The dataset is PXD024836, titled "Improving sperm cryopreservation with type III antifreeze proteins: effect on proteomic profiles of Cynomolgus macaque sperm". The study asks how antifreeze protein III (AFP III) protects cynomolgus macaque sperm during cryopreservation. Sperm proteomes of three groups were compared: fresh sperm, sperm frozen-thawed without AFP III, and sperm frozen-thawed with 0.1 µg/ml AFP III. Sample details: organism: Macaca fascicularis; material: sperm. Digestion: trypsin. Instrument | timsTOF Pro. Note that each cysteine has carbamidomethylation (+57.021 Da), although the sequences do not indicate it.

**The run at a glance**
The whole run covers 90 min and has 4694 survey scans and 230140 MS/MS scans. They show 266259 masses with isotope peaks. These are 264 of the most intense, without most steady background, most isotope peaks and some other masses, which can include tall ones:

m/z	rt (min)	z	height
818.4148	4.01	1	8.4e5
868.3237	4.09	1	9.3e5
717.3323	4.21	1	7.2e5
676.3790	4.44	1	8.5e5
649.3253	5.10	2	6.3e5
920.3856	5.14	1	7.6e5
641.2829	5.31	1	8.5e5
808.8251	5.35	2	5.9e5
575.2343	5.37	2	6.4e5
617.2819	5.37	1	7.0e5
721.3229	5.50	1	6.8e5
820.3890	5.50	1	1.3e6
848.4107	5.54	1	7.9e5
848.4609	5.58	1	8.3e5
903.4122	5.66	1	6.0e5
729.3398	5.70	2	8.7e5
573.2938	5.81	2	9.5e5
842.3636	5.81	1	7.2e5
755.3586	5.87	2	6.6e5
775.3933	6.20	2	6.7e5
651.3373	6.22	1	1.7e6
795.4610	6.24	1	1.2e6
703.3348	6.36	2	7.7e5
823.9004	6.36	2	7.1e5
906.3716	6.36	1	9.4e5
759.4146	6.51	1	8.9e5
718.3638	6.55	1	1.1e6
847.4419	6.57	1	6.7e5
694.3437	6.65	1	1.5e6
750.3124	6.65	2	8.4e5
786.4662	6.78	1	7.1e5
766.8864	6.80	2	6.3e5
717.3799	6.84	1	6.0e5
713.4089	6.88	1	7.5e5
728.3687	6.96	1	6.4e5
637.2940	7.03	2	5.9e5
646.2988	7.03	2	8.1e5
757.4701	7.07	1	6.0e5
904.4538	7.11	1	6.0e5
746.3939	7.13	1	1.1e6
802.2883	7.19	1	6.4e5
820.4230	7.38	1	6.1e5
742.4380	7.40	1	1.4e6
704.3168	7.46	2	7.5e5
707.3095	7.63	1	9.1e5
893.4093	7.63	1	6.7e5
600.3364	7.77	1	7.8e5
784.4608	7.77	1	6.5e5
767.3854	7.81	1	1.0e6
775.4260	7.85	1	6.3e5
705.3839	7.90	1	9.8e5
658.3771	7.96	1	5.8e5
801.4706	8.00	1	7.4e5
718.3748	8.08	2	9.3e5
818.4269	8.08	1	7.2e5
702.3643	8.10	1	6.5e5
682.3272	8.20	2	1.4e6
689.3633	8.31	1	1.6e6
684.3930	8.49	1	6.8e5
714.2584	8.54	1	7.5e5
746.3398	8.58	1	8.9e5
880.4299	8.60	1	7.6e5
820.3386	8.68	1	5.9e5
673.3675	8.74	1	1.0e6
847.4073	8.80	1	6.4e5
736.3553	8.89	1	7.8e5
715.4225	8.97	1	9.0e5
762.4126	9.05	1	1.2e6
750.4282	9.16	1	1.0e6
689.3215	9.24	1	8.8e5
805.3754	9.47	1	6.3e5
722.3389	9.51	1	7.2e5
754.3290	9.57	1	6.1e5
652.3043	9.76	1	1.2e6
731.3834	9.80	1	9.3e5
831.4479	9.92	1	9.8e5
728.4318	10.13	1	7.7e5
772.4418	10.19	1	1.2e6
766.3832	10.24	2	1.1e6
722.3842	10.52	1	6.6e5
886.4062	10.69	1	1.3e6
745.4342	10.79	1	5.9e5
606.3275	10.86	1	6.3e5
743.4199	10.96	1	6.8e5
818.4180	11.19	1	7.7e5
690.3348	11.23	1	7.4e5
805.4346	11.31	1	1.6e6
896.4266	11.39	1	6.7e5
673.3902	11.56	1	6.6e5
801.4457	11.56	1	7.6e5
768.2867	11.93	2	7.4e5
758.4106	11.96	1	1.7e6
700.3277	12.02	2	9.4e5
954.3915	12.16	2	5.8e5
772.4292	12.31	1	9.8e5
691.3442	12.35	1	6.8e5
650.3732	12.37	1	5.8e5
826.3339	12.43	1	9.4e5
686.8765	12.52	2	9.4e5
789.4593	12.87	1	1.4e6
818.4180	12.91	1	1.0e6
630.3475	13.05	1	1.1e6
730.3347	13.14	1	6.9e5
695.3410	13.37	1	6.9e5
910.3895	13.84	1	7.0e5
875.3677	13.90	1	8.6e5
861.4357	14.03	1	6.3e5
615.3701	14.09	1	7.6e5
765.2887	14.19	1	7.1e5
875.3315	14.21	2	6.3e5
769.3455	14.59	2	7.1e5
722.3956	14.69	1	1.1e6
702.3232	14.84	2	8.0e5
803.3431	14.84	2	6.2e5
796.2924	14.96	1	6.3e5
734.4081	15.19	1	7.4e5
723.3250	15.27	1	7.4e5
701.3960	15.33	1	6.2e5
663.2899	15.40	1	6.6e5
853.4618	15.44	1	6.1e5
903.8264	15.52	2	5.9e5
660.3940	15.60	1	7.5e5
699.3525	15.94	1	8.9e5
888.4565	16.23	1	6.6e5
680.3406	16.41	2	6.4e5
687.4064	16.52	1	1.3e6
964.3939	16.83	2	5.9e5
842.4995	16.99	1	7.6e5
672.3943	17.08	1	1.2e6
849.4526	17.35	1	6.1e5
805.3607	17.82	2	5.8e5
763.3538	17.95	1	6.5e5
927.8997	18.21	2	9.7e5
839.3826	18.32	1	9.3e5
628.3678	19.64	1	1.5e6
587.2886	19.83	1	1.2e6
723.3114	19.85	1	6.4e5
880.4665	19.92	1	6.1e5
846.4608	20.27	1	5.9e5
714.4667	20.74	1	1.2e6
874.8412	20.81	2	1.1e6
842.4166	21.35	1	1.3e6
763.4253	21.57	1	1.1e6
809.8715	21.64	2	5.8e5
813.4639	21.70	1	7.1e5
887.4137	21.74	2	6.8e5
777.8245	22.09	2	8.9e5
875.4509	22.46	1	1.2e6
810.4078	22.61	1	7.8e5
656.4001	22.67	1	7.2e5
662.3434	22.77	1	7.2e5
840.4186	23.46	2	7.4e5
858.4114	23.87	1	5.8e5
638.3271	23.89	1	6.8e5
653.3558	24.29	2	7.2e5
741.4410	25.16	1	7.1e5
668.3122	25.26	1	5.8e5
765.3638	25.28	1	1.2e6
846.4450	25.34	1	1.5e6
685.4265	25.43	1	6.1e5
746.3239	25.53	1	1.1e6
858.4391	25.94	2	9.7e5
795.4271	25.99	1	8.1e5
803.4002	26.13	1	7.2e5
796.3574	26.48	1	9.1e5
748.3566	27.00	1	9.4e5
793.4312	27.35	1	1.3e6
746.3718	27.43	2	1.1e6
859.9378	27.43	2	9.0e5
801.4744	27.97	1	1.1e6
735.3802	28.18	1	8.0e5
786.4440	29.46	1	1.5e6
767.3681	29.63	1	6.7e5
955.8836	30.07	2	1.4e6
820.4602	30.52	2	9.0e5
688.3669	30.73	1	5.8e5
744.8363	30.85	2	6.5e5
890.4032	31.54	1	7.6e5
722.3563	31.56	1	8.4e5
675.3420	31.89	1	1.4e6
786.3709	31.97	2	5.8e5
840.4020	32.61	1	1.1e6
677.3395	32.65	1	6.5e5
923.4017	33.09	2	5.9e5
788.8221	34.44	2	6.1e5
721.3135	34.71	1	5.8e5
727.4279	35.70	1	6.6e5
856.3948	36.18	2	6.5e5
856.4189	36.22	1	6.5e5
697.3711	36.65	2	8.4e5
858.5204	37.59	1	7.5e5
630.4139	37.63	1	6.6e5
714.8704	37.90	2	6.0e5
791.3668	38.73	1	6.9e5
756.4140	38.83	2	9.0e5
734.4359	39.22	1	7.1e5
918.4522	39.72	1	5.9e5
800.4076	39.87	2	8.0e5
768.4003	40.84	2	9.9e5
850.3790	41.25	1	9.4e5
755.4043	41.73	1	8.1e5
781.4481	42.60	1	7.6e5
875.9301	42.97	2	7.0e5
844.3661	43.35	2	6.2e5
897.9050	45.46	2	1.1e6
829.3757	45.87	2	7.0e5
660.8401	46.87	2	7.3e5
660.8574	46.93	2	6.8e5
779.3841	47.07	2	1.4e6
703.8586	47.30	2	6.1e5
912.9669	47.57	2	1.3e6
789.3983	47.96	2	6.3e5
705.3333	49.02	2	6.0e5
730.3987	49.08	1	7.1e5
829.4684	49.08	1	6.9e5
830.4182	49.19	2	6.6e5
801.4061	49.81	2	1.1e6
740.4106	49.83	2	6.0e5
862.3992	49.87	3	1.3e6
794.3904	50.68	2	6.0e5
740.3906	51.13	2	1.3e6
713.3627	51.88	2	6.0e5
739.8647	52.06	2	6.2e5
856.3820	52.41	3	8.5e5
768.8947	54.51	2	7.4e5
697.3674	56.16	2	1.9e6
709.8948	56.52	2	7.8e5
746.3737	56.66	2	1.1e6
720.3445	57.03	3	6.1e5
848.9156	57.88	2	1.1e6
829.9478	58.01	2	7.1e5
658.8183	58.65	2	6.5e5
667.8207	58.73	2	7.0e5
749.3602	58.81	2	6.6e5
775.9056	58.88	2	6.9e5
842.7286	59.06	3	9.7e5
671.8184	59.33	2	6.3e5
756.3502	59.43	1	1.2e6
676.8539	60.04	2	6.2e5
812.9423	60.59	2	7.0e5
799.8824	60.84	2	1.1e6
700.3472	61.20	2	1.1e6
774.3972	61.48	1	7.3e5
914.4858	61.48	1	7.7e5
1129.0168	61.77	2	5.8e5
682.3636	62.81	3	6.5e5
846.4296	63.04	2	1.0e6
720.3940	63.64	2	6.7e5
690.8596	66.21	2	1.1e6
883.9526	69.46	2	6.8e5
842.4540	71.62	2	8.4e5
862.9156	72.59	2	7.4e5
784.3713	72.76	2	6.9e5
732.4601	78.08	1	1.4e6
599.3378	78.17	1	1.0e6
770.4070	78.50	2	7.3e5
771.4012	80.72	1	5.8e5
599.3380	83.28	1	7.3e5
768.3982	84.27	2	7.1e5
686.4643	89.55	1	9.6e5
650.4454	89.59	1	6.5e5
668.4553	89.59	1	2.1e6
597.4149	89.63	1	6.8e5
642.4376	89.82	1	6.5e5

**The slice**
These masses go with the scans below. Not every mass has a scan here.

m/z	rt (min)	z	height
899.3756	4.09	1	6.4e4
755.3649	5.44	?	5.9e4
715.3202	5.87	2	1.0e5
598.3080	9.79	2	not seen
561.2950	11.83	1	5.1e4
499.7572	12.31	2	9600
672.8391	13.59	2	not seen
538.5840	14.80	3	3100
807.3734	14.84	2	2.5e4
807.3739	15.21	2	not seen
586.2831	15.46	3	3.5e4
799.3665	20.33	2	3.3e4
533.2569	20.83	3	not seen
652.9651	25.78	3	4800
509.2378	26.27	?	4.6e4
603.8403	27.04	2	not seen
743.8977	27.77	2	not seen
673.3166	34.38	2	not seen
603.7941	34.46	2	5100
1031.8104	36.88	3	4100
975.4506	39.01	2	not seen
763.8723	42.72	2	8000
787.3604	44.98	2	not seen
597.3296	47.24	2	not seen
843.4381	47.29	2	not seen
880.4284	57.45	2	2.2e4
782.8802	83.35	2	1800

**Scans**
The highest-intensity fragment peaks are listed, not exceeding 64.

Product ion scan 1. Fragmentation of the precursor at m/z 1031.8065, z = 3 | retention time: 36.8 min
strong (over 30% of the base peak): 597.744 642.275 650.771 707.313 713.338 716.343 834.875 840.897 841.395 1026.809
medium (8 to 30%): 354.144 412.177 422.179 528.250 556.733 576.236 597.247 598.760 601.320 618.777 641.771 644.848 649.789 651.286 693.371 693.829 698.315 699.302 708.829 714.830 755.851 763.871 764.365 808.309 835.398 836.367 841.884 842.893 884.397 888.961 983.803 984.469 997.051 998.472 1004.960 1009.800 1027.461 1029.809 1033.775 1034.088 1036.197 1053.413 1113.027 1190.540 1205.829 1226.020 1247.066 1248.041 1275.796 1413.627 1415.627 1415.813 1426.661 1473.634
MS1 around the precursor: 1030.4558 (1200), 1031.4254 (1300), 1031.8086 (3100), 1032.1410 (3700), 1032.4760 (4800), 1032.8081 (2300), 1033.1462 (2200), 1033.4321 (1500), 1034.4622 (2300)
Top candidate: SQSHPCTAASTTAIPGTPPLQNCDPIESR
Match confidence: strong, 90%
Other candidates: n/a
Ions assigned:
  422.179 b4-H2O
  601.320 y5
  641.771 b13-H2O++
  642.275 b13-NH3++
  650.771 b13++
  698.315 b14-H2O++
  707.313 b14++
  713.338 y12++
  716.343 y6
  755.851 b15++
  763.871 y13++
  834.875 b17++
  840.897 y15++
  841.395 y15++ iso1
  1113.027 y21++
  1190.540 y23-NH3++
  1247.066 b24++
  1413.627 b14

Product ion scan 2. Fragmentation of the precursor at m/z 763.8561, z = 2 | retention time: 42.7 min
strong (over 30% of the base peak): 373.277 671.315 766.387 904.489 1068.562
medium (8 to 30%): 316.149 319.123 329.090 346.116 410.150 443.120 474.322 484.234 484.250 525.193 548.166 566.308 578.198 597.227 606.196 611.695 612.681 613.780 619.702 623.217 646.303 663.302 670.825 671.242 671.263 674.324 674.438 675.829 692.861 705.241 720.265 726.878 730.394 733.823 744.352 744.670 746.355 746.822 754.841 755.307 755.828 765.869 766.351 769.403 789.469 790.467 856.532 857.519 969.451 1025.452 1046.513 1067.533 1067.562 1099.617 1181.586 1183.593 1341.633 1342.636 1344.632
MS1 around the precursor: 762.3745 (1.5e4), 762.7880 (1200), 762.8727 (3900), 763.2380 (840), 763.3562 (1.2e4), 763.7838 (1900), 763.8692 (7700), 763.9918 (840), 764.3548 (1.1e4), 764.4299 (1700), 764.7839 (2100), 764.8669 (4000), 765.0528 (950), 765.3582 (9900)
Top candidate: none found

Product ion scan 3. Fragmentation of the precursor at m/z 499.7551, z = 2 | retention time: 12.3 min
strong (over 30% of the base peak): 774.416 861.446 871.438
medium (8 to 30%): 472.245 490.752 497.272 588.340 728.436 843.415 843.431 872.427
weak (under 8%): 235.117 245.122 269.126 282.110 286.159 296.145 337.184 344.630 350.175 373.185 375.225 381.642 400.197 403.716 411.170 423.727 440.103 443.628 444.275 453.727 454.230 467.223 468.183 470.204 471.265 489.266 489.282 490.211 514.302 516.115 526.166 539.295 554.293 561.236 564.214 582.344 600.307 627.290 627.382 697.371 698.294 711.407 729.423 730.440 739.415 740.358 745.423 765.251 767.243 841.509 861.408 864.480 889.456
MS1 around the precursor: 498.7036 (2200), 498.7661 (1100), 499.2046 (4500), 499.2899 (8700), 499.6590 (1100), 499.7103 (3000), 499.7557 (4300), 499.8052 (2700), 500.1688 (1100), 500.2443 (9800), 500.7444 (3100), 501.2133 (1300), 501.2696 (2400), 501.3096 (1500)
Top candidate: HSWVNLSR
Match confidence: strong, 95%
Other candidates: n/a
Ions assigned:
  245.122 y2-NH3
  286.159 y5-NH3++
  373.185 int SWV
  411.170 b3
  471.265 y4-H2O
  472.245 y4-NH3
  489.266 y4
  490.752 precursor-H2O++
  588.340 y5
  774.416 y6
  843.431 y7-H2O
  861.446 y7

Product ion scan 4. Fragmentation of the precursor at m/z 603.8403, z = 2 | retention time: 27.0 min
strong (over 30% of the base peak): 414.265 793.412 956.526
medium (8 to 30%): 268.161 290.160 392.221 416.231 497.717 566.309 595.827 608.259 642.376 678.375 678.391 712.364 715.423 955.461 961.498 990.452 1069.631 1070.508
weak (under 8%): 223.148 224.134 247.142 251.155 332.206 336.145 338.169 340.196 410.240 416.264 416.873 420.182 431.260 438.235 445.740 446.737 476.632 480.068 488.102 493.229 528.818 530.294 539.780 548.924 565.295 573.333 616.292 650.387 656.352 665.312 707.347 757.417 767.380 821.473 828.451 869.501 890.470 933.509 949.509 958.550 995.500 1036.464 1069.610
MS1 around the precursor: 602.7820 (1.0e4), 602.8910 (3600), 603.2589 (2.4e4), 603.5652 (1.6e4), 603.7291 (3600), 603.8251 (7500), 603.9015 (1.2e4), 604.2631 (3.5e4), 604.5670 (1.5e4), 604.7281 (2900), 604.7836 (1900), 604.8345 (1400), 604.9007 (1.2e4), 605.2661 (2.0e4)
Top candidate: HISLNIDPAVK
Match confidence: very strong, 99%
Other candidates: n/a
Ions assigned:
  251.155 b2
  268.161 int PAV
  414.265 y4
  445.740 b8++
  565.295 b5
  642.376 y6
  678.391 b6
  793.412 b7
  869.501 y8
  890.470 b8
  933.509 a9
  956.526 y9
  961.498 b9
  1069.631 y10

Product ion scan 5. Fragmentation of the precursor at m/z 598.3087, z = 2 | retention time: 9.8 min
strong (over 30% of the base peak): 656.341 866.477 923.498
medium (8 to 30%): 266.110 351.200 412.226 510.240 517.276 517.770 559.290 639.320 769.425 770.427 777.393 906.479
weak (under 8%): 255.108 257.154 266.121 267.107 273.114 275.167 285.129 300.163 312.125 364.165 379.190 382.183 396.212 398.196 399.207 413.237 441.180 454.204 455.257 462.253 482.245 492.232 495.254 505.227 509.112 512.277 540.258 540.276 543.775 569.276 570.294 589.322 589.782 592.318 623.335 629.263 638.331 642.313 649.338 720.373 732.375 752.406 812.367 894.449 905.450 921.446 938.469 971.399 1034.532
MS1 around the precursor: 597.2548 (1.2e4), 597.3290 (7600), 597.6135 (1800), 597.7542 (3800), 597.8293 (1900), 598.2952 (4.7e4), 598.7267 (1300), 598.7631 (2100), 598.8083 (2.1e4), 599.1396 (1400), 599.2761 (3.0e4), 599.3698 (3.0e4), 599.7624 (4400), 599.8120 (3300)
Top candidate: GSQGPLPFHQK
Match confidence: very strong, 99%
Other candidates: n/a
Ions assigned:
  255.108 b3-H2O
  266.121 int HQ
  273.114 b3
  275.167 y2
  285.129 int FH
  312.125 b4-H2O
  382.183 int PFH
  412.226 y3
  455.257 int PLPF
  462.253 y8++
  510.240 int PFHQ
  512.277 a6
  517.770 y9-NH3++
  540.276 b6
  559.290 y4
  592.318 int PLPFH
  639.320 y5-NH3
  656.341 y5
  720.373 int PLPFHQ
  752.406 y6-NH3
  769.425 y6
  866.477 y7
  906.479 y8-NH3
  921.446 b9
  923.498 y8
  1034.532 y9-NH3

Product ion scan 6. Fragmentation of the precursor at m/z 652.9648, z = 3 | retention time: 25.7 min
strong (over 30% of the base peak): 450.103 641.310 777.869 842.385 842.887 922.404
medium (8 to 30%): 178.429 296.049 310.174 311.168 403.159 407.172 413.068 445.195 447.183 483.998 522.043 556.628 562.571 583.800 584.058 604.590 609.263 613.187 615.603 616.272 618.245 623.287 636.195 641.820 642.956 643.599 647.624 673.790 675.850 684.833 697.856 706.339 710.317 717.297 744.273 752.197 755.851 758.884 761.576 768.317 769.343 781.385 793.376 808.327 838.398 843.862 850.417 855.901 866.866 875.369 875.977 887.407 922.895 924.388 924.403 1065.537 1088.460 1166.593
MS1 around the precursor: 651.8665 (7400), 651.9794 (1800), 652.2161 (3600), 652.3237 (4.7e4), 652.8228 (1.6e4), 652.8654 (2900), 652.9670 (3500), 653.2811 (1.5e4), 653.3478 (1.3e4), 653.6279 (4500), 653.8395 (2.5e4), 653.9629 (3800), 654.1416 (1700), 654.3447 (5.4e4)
Top candidate: LCECLDTQRPCITYK
Match confidence: very strong, 99%
Other candidates: n/a
Ions assigned:
  310.174 y2
  403.159 b3
  583.800 y9++
  641.310 y10++
  697.856 y11++
  717.297 b11++
  777.869 y12++
  781.385 y6
  842.385 y13++
  842.887 y13++ iso1
  922.404 y14++
  1065.537 y8
  1166.593 y9

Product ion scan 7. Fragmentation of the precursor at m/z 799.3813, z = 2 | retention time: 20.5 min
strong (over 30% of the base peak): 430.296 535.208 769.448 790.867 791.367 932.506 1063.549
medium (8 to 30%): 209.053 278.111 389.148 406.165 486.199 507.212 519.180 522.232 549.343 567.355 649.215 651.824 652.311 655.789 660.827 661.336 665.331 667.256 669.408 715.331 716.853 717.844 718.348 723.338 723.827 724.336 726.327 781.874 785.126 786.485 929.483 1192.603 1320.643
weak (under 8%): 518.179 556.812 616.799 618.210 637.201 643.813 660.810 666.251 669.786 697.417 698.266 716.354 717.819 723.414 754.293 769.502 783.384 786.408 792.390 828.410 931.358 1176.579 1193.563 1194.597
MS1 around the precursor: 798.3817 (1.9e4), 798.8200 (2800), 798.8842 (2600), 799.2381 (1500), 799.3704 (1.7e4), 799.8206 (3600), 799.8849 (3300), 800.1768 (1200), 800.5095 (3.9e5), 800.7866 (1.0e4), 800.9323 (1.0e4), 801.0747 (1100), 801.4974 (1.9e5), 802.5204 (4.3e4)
Top candidate: YNQEMYTTHGLIK
Match confidence: very strong, 99%
Other candidates: n/a
Ions assigned:
  278.111 b2
  406.165 b3
  430.296 y4
  507.212 a4
  518.179 b4-NH3
  535.208 b4
  567.355 y5
  649.215 b5-NH3
  651.824 y11-H2O++
  652.311 y11-NH3++
  660.827 y11++
  666.251 b5
  669.786 b11++
  717.819 b12-NH3++
  717.844 y12++
  718.348 y12++ iso1
  726.327 b12++
  769.448 y7
  790.867 precursor-NH3++
  791.367 precursor-NH3++ iso1
  932.506 y8
  1063.549 y9
  1320.643 y11

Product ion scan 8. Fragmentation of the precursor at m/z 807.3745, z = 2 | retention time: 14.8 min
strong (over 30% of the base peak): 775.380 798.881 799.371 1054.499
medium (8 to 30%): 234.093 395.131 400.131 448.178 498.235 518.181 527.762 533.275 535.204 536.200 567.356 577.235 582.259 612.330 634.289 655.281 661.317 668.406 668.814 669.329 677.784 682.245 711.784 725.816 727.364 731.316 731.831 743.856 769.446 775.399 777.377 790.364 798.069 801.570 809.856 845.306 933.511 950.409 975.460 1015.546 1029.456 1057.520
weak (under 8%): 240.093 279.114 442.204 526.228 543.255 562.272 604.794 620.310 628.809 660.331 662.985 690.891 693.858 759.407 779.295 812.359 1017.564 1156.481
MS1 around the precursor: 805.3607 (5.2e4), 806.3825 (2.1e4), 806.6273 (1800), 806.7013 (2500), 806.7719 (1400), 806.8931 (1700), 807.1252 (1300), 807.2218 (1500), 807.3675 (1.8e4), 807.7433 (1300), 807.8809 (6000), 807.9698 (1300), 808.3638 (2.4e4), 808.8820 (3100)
Against scan 7, the neutral mass is about 15.99 Da heavier. Recurring here: scan 7's b4, y5 and y7. Moved by the same mass, divided by the ion's charge: that scan's b5 to 682.245, b11++ to 677.784, y11++ to 668.814.
Top candidate: YNQEM(ox)YTTHGLIK
Match confidence: very strong, 99%
Other candidates: n/a
Ions assigned:
  518.181 b4-NH3
  535.204 b4
  567.356 y5
  604.794 y10++
  668.406 y6
  668.814 y11++
  677.784 b11++
  682.245 b5
  725.816 b12-NH3++
  769.446 y7
  775.380 precursor-CH4SO++
  845.306 b6
  1015.546 y9-CH4SO

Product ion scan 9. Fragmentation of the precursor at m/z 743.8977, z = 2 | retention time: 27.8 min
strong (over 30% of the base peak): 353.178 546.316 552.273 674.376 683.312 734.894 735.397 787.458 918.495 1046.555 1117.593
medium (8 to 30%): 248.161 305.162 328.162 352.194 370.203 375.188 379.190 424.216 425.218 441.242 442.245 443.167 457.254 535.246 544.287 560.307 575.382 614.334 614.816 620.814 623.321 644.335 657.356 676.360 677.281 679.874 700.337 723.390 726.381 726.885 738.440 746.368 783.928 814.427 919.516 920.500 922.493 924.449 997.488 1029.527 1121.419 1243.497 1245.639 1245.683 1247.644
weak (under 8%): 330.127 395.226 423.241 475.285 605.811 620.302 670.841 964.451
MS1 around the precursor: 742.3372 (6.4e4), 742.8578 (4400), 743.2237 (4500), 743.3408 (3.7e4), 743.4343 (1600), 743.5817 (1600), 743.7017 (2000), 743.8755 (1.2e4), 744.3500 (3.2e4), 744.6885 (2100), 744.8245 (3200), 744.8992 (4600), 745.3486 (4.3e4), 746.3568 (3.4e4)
Top candidate: QLQAQMLQAQVTK
Match confidence: very strong, 99%
Other candidates: n/a
Ions assigned:
  248.161 y2
  352.194 b3-H2O
  353.178 b3-NH3
  370.203 b3
  424.216 b4-NH3
  441.242 b4
  475.285 y4
  546.316 y5
  552.273 b5-NH3
  614.334 y11-H2O++
  614.816 y11-NH3++
  623.321 y11++
  657.356 y6-NH3
  674.376 y6
  679.874 y12++
  683.312 b6-NH3
  700.337 b6
  734.894 precursor-H2O++
  735.397 precursor-NH3++
  787.458 y7
  918.495 y8
  924.449 b8-NH3
  1029.527 y9-NH3
  1046.555 y9
  1117.593 y10
  1245.639 y11

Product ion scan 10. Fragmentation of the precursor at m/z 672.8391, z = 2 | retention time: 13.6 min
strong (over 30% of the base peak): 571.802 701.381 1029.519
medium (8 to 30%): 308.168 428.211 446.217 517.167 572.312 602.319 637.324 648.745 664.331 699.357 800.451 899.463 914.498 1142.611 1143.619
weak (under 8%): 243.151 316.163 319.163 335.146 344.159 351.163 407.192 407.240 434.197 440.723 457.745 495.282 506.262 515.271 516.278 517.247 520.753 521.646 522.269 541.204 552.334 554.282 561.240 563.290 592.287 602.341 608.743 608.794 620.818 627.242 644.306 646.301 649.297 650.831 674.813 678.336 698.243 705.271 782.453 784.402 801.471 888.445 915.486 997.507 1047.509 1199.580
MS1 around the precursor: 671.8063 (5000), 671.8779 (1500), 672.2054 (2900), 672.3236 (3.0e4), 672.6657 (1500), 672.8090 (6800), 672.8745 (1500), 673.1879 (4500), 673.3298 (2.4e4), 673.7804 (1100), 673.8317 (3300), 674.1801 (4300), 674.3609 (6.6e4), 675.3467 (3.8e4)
Top candidate: AMLN(deam)NVVRPSDK
Match confidence: very strong, 98%
Other candidates: n/a
Ions assigned:
  316.163 b3
  428.211 y4-H2O
  446.217 y4
  457.745 y8++
  506.262 y9-H2O++
  515.271 y9++
  563.290 y10-NH3++
  571.802 y10++
  602.319 y5
  637.324 y11++
  644.306 b6
  664.331 precursor-NH3++
  701.381 y6
  782.453 y7-H2O
  800.451 y7
  899.463 b8
  914.498 y8
  1029.519 y9
  1142.611 y10
  1143.619 y10 iso1

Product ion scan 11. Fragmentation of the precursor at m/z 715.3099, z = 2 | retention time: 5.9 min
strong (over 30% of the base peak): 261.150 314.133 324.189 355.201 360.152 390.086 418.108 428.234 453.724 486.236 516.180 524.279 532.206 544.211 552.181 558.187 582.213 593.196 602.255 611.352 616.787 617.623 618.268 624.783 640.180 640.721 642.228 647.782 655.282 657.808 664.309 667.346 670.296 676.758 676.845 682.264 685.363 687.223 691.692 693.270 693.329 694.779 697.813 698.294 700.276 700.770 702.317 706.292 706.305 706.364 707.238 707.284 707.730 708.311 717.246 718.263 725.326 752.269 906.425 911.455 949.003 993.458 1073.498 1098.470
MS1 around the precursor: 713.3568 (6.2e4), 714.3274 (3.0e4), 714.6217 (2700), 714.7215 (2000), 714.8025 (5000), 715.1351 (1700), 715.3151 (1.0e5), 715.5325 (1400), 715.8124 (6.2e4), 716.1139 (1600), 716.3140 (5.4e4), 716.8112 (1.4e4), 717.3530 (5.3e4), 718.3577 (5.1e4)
Top candidate: HGHSMSDPGVSYR
Match confidence: weak, 55%
Other candidates: anything else [weak, 45%]
Ions assigned:
  314.133 b3-H2O
  524.279 y4
  532.206 b5-H2O
  618.268 y11++
  706.305 precursor-H2O++
  752.269 b7
  993.458 y9-H2O
  1098.470 y10

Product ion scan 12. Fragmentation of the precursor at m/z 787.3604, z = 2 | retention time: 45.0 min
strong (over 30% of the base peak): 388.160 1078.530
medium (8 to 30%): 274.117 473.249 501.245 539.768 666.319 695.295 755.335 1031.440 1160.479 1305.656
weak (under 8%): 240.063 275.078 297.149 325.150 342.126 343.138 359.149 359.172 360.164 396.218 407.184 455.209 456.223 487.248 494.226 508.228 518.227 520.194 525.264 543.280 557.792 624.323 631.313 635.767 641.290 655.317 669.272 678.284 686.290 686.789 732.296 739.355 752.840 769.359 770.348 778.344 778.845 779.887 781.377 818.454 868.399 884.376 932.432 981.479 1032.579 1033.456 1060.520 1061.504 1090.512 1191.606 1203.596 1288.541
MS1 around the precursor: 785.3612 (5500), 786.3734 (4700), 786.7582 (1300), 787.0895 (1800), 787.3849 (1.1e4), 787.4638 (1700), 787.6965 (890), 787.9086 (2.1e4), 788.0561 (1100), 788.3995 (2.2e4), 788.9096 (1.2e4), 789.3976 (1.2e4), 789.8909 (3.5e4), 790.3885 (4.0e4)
Top candidate: AITQEFENFDTMK
Match confidence: very strong, 99%
Other candidates: n/a
Ions assigned:
  396.218 b4-H2O
  494.226 y4
  525.264 b5-H2O
  543.280 b5
  635.767 y10-H2O++
  641.290 y5
  686.290 y11-H2O++
  686.789 y11-NH3++
  695.295 y11++
  755.335 y6
  778.344 precursor-H2O++
  778.845 precursor-NH3++
  884.376 y7
  1031.440 y8
  1160.479 y9
  1288.541 y10

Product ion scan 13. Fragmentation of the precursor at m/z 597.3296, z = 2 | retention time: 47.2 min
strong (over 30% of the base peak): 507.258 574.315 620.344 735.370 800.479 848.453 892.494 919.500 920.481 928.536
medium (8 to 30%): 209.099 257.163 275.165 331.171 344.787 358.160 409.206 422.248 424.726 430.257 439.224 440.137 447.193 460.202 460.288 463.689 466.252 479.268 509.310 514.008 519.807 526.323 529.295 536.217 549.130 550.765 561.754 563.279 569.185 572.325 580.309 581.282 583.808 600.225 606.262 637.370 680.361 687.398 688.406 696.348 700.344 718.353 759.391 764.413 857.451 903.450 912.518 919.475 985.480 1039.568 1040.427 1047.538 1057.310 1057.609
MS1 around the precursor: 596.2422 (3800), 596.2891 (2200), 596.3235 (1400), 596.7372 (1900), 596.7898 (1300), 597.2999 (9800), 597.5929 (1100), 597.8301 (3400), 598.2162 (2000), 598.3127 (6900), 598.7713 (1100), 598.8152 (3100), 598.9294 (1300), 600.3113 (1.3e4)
Top candidate: HQQLLDLAQK
Match confidence: very strong, 99%
Other candidates: n/a
Ions assigned:
  275.165 y2
  424.726 b7++
  479.268 a4
  507.258 b4
  574.315 y5
  620.344 b5
  687.398 y6
  718.353 b6-NH3
  735.370 b6
  800.479 y7
  848.453 b7
  919.500 b8
  928.536 y8
  1039.568 y9-NH3
  1047.538 b9

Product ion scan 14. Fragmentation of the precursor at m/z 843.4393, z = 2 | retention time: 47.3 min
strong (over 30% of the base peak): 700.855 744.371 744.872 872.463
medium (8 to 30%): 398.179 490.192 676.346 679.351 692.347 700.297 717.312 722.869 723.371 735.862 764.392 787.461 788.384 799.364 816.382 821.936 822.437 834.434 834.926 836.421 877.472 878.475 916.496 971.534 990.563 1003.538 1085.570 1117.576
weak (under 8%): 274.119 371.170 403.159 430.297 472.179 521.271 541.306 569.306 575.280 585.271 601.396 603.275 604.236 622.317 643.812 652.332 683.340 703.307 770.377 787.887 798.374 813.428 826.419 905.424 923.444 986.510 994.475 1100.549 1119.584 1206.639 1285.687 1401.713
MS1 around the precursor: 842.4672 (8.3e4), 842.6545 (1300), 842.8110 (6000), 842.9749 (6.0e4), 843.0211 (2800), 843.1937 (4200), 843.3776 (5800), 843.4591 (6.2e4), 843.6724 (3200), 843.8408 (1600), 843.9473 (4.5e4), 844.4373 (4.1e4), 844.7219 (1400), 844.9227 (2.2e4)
Top candidate: VVSPWNSEDAK(carb)GLIK
Match confidence: strong, 85%
Other candidates: VVSPWNSEDAKGLIK(carb) [very weak, 5%]
Too few site-determining ions to place the modification firmly.
Ions assigned (first sequence):
  371.170 int SPW
  398.179 int PWN
  430.297 y4
  541.306 a5
  569.306 b5
  601.396 y5
  643.812 y11-NH3++
  652.332 y11++
  683.340 b6
  692.347 y12-NH3++
  700.855 y12++
  735.862 y13-NH3++
  744.371 y13++
  744.872 y13++ iso1
  770.377 b7
  787.461 y7
  834.434 precursor-H2O++
  834.926 precursor-NH3++
  916.496 y8
  986.510 y9-NH3
  1003.538 y9
  1100.549 y10-NH3
  1117.576 y10

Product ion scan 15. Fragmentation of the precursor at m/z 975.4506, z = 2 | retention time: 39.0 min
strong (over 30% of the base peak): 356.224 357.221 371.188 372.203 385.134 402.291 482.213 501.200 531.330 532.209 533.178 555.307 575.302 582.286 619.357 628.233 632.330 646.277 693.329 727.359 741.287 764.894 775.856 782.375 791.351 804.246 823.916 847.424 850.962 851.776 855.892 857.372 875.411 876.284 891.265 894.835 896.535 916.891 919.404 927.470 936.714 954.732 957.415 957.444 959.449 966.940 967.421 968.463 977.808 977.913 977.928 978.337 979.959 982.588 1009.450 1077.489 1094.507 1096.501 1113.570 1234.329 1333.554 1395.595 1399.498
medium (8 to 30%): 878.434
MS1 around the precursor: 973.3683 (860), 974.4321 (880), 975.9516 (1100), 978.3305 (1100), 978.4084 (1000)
Top candidate: LQEALGDETSECSELLR
Match confidence: strong, 90%
Other candidates: n/a
Ions assigned:
  371.188 b3
  555.307 b5
  727.359 b7
  957.444 b9
  966.940 precursor-NH3++
  1077.489 y9-NH3
  1094.507 y9
  1333.554 b12
  1395.595 y12

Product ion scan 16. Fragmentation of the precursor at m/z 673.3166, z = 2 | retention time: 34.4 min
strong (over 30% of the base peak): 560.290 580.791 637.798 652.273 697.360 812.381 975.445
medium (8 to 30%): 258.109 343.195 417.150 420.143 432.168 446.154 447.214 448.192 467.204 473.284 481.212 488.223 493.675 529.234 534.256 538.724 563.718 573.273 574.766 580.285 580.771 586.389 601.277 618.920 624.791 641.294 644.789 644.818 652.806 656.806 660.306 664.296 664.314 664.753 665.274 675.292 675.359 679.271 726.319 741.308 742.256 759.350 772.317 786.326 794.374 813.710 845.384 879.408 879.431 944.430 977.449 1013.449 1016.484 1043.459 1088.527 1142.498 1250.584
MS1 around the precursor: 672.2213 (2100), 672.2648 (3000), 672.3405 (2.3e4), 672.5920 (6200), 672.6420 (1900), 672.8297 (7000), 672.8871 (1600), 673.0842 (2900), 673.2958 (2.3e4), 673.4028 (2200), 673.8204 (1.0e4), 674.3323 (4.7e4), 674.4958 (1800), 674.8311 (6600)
Top candidate: ADAIYDHINEGK
Match confidence: very strong, 99%
Other candidates: n/a
Ions assigned:
  258.109 b3
  447.214 y4
  488.223 y8++
  529.234 int IYDH
  534.256 b5
  560.290 y5
  580.285 y10++
  580.791 y10++ iso1
  637.798 y11++
  664.314 precursor-H2O++
  697.360 y6
  786.326 b7
  794.374 y7-H2O
  812.381 y7
  975.445 y8
  1013.449 b9
  1088.527 y9
  1142.498 b10

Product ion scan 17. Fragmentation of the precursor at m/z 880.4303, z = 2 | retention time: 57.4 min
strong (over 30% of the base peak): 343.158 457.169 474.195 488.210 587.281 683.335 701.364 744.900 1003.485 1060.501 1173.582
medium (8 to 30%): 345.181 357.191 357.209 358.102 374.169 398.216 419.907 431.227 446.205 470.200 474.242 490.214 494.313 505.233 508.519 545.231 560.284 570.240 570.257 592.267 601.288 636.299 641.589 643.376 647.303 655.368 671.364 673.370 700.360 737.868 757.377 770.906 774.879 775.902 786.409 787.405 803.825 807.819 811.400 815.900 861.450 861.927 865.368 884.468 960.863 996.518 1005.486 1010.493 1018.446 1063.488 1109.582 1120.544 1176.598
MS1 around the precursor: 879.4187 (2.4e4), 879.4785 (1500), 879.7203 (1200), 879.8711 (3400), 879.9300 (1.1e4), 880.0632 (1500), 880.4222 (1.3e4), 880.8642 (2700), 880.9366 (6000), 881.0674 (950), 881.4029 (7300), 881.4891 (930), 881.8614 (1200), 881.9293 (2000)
Top candidate: VNEMIIGGGM(ox)AYTFLK
Match confidence: strong, 90%
Other candidates: n/a
Ions assigned:
  343.158 b3
  374.169 int EMI
  457.169 b4-NH3
  474.195 b4
  488.210 int NEMI
  570.257 b5-NH3
  587.281 b5
  671.364 y5
  683.335 b6-NH3
  700.360 b6
  757.377 b7
  1003.485 y9
  1018.446 b10
  1060.501 y10
  1109.582 y11-CH4SO
  1173.582 y11

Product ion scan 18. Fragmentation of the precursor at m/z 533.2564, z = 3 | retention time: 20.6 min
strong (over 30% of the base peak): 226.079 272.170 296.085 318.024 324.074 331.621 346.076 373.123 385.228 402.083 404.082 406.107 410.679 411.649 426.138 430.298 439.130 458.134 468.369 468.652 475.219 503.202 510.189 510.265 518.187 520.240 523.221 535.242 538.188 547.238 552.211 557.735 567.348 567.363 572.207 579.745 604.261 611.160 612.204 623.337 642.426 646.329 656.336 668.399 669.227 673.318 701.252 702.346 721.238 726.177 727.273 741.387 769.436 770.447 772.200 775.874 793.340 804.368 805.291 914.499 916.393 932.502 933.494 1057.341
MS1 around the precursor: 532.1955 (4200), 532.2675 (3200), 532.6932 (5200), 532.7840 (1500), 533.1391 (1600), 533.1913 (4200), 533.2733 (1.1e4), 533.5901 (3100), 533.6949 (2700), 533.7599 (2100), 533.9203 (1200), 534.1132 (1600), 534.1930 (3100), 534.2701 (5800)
The same neutral mass as scan 7, at another charge and at about the same time. Recurring here: scan 7's y4, y5, y7 and y8.
Top candidate: YNQEMYTTHGLIK
Match confidence: strong, 90%
Other candidates: n/a
Ions assigned:
  385.228 y7++
  430.298 y4
  518.187 b4-NH3
  567.363 y5
  668.399 y6
  769.436 y7
  914.499 y8-H2O
  932.502 y8

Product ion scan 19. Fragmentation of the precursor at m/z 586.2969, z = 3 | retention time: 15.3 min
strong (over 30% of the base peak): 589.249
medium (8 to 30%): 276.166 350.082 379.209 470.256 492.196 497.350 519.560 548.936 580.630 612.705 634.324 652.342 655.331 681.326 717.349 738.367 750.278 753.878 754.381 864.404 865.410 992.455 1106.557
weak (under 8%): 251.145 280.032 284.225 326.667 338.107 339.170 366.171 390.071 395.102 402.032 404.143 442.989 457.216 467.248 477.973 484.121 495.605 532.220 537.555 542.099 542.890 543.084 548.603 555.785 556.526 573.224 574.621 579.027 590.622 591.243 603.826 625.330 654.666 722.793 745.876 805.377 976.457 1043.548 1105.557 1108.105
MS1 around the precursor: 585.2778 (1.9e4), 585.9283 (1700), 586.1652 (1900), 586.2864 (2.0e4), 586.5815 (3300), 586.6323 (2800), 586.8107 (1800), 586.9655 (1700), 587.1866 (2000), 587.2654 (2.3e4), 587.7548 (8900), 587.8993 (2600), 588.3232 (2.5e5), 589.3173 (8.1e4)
Top candidate: LHQSSVLQFKPDSDR
Match confidence: very strong, 99%
Other candidates: n/a
Ions assigned:
  251.145 b2
  326.667 b6++
  379.209 b3
  492.196 y4
  548.603 y14+++
  580.630 precursor-NH3+++
  589.249 y5
  634.324 b6-H2O
  652.342 b6
  681.326 y12-NH3++
  717.349 y6
  753.878 y13++
  864.404 y7
  865.410 y7 iso1
  992.455 y8
  1105.557 y9

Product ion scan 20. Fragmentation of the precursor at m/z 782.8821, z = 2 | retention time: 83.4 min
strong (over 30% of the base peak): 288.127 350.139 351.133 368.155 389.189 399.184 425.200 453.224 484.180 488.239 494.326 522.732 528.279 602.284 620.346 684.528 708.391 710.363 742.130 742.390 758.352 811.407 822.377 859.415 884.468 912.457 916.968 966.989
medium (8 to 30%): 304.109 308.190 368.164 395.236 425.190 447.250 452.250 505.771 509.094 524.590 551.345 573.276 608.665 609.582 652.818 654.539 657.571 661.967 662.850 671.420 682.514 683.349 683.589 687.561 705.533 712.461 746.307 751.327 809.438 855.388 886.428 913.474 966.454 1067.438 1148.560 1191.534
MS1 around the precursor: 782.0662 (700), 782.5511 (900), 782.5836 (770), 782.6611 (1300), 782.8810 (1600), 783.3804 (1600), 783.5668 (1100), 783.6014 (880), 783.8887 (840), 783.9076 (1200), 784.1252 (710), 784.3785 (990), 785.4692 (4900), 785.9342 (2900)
Top candidate: SESLPPVTTWVWY
Match confidence: strong, 90%
Other candidates: n/a
Ions assigned:
  304.109 b3
  368.155 y2
  399.184 b4-H2O
  710.363 b7
  811.407 b8
  855.388 y6
  912.457 b9
  1148.560 y9

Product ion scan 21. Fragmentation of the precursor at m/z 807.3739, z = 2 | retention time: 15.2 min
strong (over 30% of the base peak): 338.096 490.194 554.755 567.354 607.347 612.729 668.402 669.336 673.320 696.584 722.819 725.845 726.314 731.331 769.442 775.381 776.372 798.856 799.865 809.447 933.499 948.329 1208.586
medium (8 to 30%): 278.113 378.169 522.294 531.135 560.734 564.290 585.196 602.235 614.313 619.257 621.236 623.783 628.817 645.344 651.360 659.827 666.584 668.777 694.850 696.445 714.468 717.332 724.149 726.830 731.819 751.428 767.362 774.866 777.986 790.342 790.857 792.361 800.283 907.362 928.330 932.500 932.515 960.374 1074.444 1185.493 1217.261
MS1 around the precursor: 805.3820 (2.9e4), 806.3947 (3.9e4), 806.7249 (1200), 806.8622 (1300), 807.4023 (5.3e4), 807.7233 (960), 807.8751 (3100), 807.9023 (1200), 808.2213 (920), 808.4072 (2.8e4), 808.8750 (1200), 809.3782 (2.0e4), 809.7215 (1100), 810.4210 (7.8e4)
The same precursor as scan 8 and at about the same time. Shared peaks include scan 8's y5, y6 and y7.
Top candidate: YNQEM(ox)YTTHGLIK
Match confidence: very strong, 99%
Other candidates: n/a
Ions assigned:
  278.113 b2
  378.169 a3
  567.354 y5
  612.729 b10-NH3++
  621.236 b10++
  659.827 y11-H2O++
  668.402 y6
  668.777 b11-H2O++
  717.332 y12-NH3++
  725.845 y12++
  751.428 y7-H2O
  769.442 y7
  775.381 precursor-CH4SO++
  798.856 precursor-NH3++
  928.330 b7-H2O
  932.515 y8
  1208.586 y10

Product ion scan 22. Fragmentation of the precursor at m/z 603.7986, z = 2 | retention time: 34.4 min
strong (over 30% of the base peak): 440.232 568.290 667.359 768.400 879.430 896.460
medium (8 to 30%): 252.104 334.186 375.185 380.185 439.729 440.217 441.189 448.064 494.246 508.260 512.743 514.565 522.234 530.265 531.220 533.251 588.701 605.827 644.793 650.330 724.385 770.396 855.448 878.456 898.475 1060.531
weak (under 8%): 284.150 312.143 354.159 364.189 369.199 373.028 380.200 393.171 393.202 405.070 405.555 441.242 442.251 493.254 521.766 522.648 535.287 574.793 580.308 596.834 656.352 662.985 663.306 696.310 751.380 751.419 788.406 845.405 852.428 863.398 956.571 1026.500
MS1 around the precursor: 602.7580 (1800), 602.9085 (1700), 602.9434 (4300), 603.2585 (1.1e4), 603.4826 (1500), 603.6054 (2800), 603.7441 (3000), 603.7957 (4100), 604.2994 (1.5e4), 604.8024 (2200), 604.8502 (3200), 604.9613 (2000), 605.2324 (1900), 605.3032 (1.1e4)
Top candidate: FYQTVQQHR
Match confidence: very strong, 99%
Other candidates: n/a
Ions assigned:
  334.186 y5++
  393.171 int YQT
  439.729 y7-H2O++
  440.217 y7-NH3++
  440.232 y3
  522.234 b4-H2O
  530.265 y8++
  568.290 y4
  650.330 y5-NH3
  667.359 y5
  751.380 y6-NH3
  768.400 y6
  878.456 y7-H2O
  879.430 y7-NH3
  896.460 y7

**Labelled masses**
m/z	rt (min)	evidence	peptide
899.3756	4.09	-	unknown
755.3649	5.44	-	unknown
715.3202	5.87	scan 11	HGHSMSDPGVSYR (uncertain)
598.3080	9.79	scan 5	GSQGPLPFHQK
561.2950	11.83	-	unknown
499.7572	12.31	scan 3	HSWVNLSR
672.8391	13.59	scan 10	AMLN(deam)NVVRPSDK
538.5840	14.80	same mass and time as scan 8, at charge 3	YNQEM(ox)YTTHGLIK
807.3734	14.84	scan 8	YNQEM(ox)YTTHGLIK
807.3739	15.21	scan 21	YNQEM(ox)YTTHGLIK
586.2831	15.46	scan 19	LHQSSVLQFKPDSDR
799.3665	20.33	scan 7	YNQEMYTTHGLIK
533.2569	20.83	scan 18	YNQEMYTTHGLIK
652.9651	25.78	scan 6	LCECLDTQRPCITYK
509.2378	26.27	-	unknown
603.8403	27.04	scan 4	HISLNIDPAVK
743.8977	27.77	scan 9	QLQAQMLQAQVTK
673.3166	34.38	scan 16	ADAIYDHINEGK
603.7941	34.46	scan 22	FYQTVQQHR
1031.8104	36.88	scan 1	SQSHPCTAASTTAIPGTPPLQNCDPIESR
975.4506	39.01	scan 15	LQEALGDETSECSELLR
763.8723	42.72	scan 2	unknown
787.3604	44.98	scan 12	AITQEFENFDTMK
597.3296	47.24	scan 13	HQQLLDLAQK
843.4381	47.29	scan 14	VVSPWNSEDAK(carb)GLIK (site uncertain)
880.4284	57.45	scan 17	VNEMIIGGGM(ox)AYTFLK
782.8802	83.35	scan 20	SESLPPVTTWVWY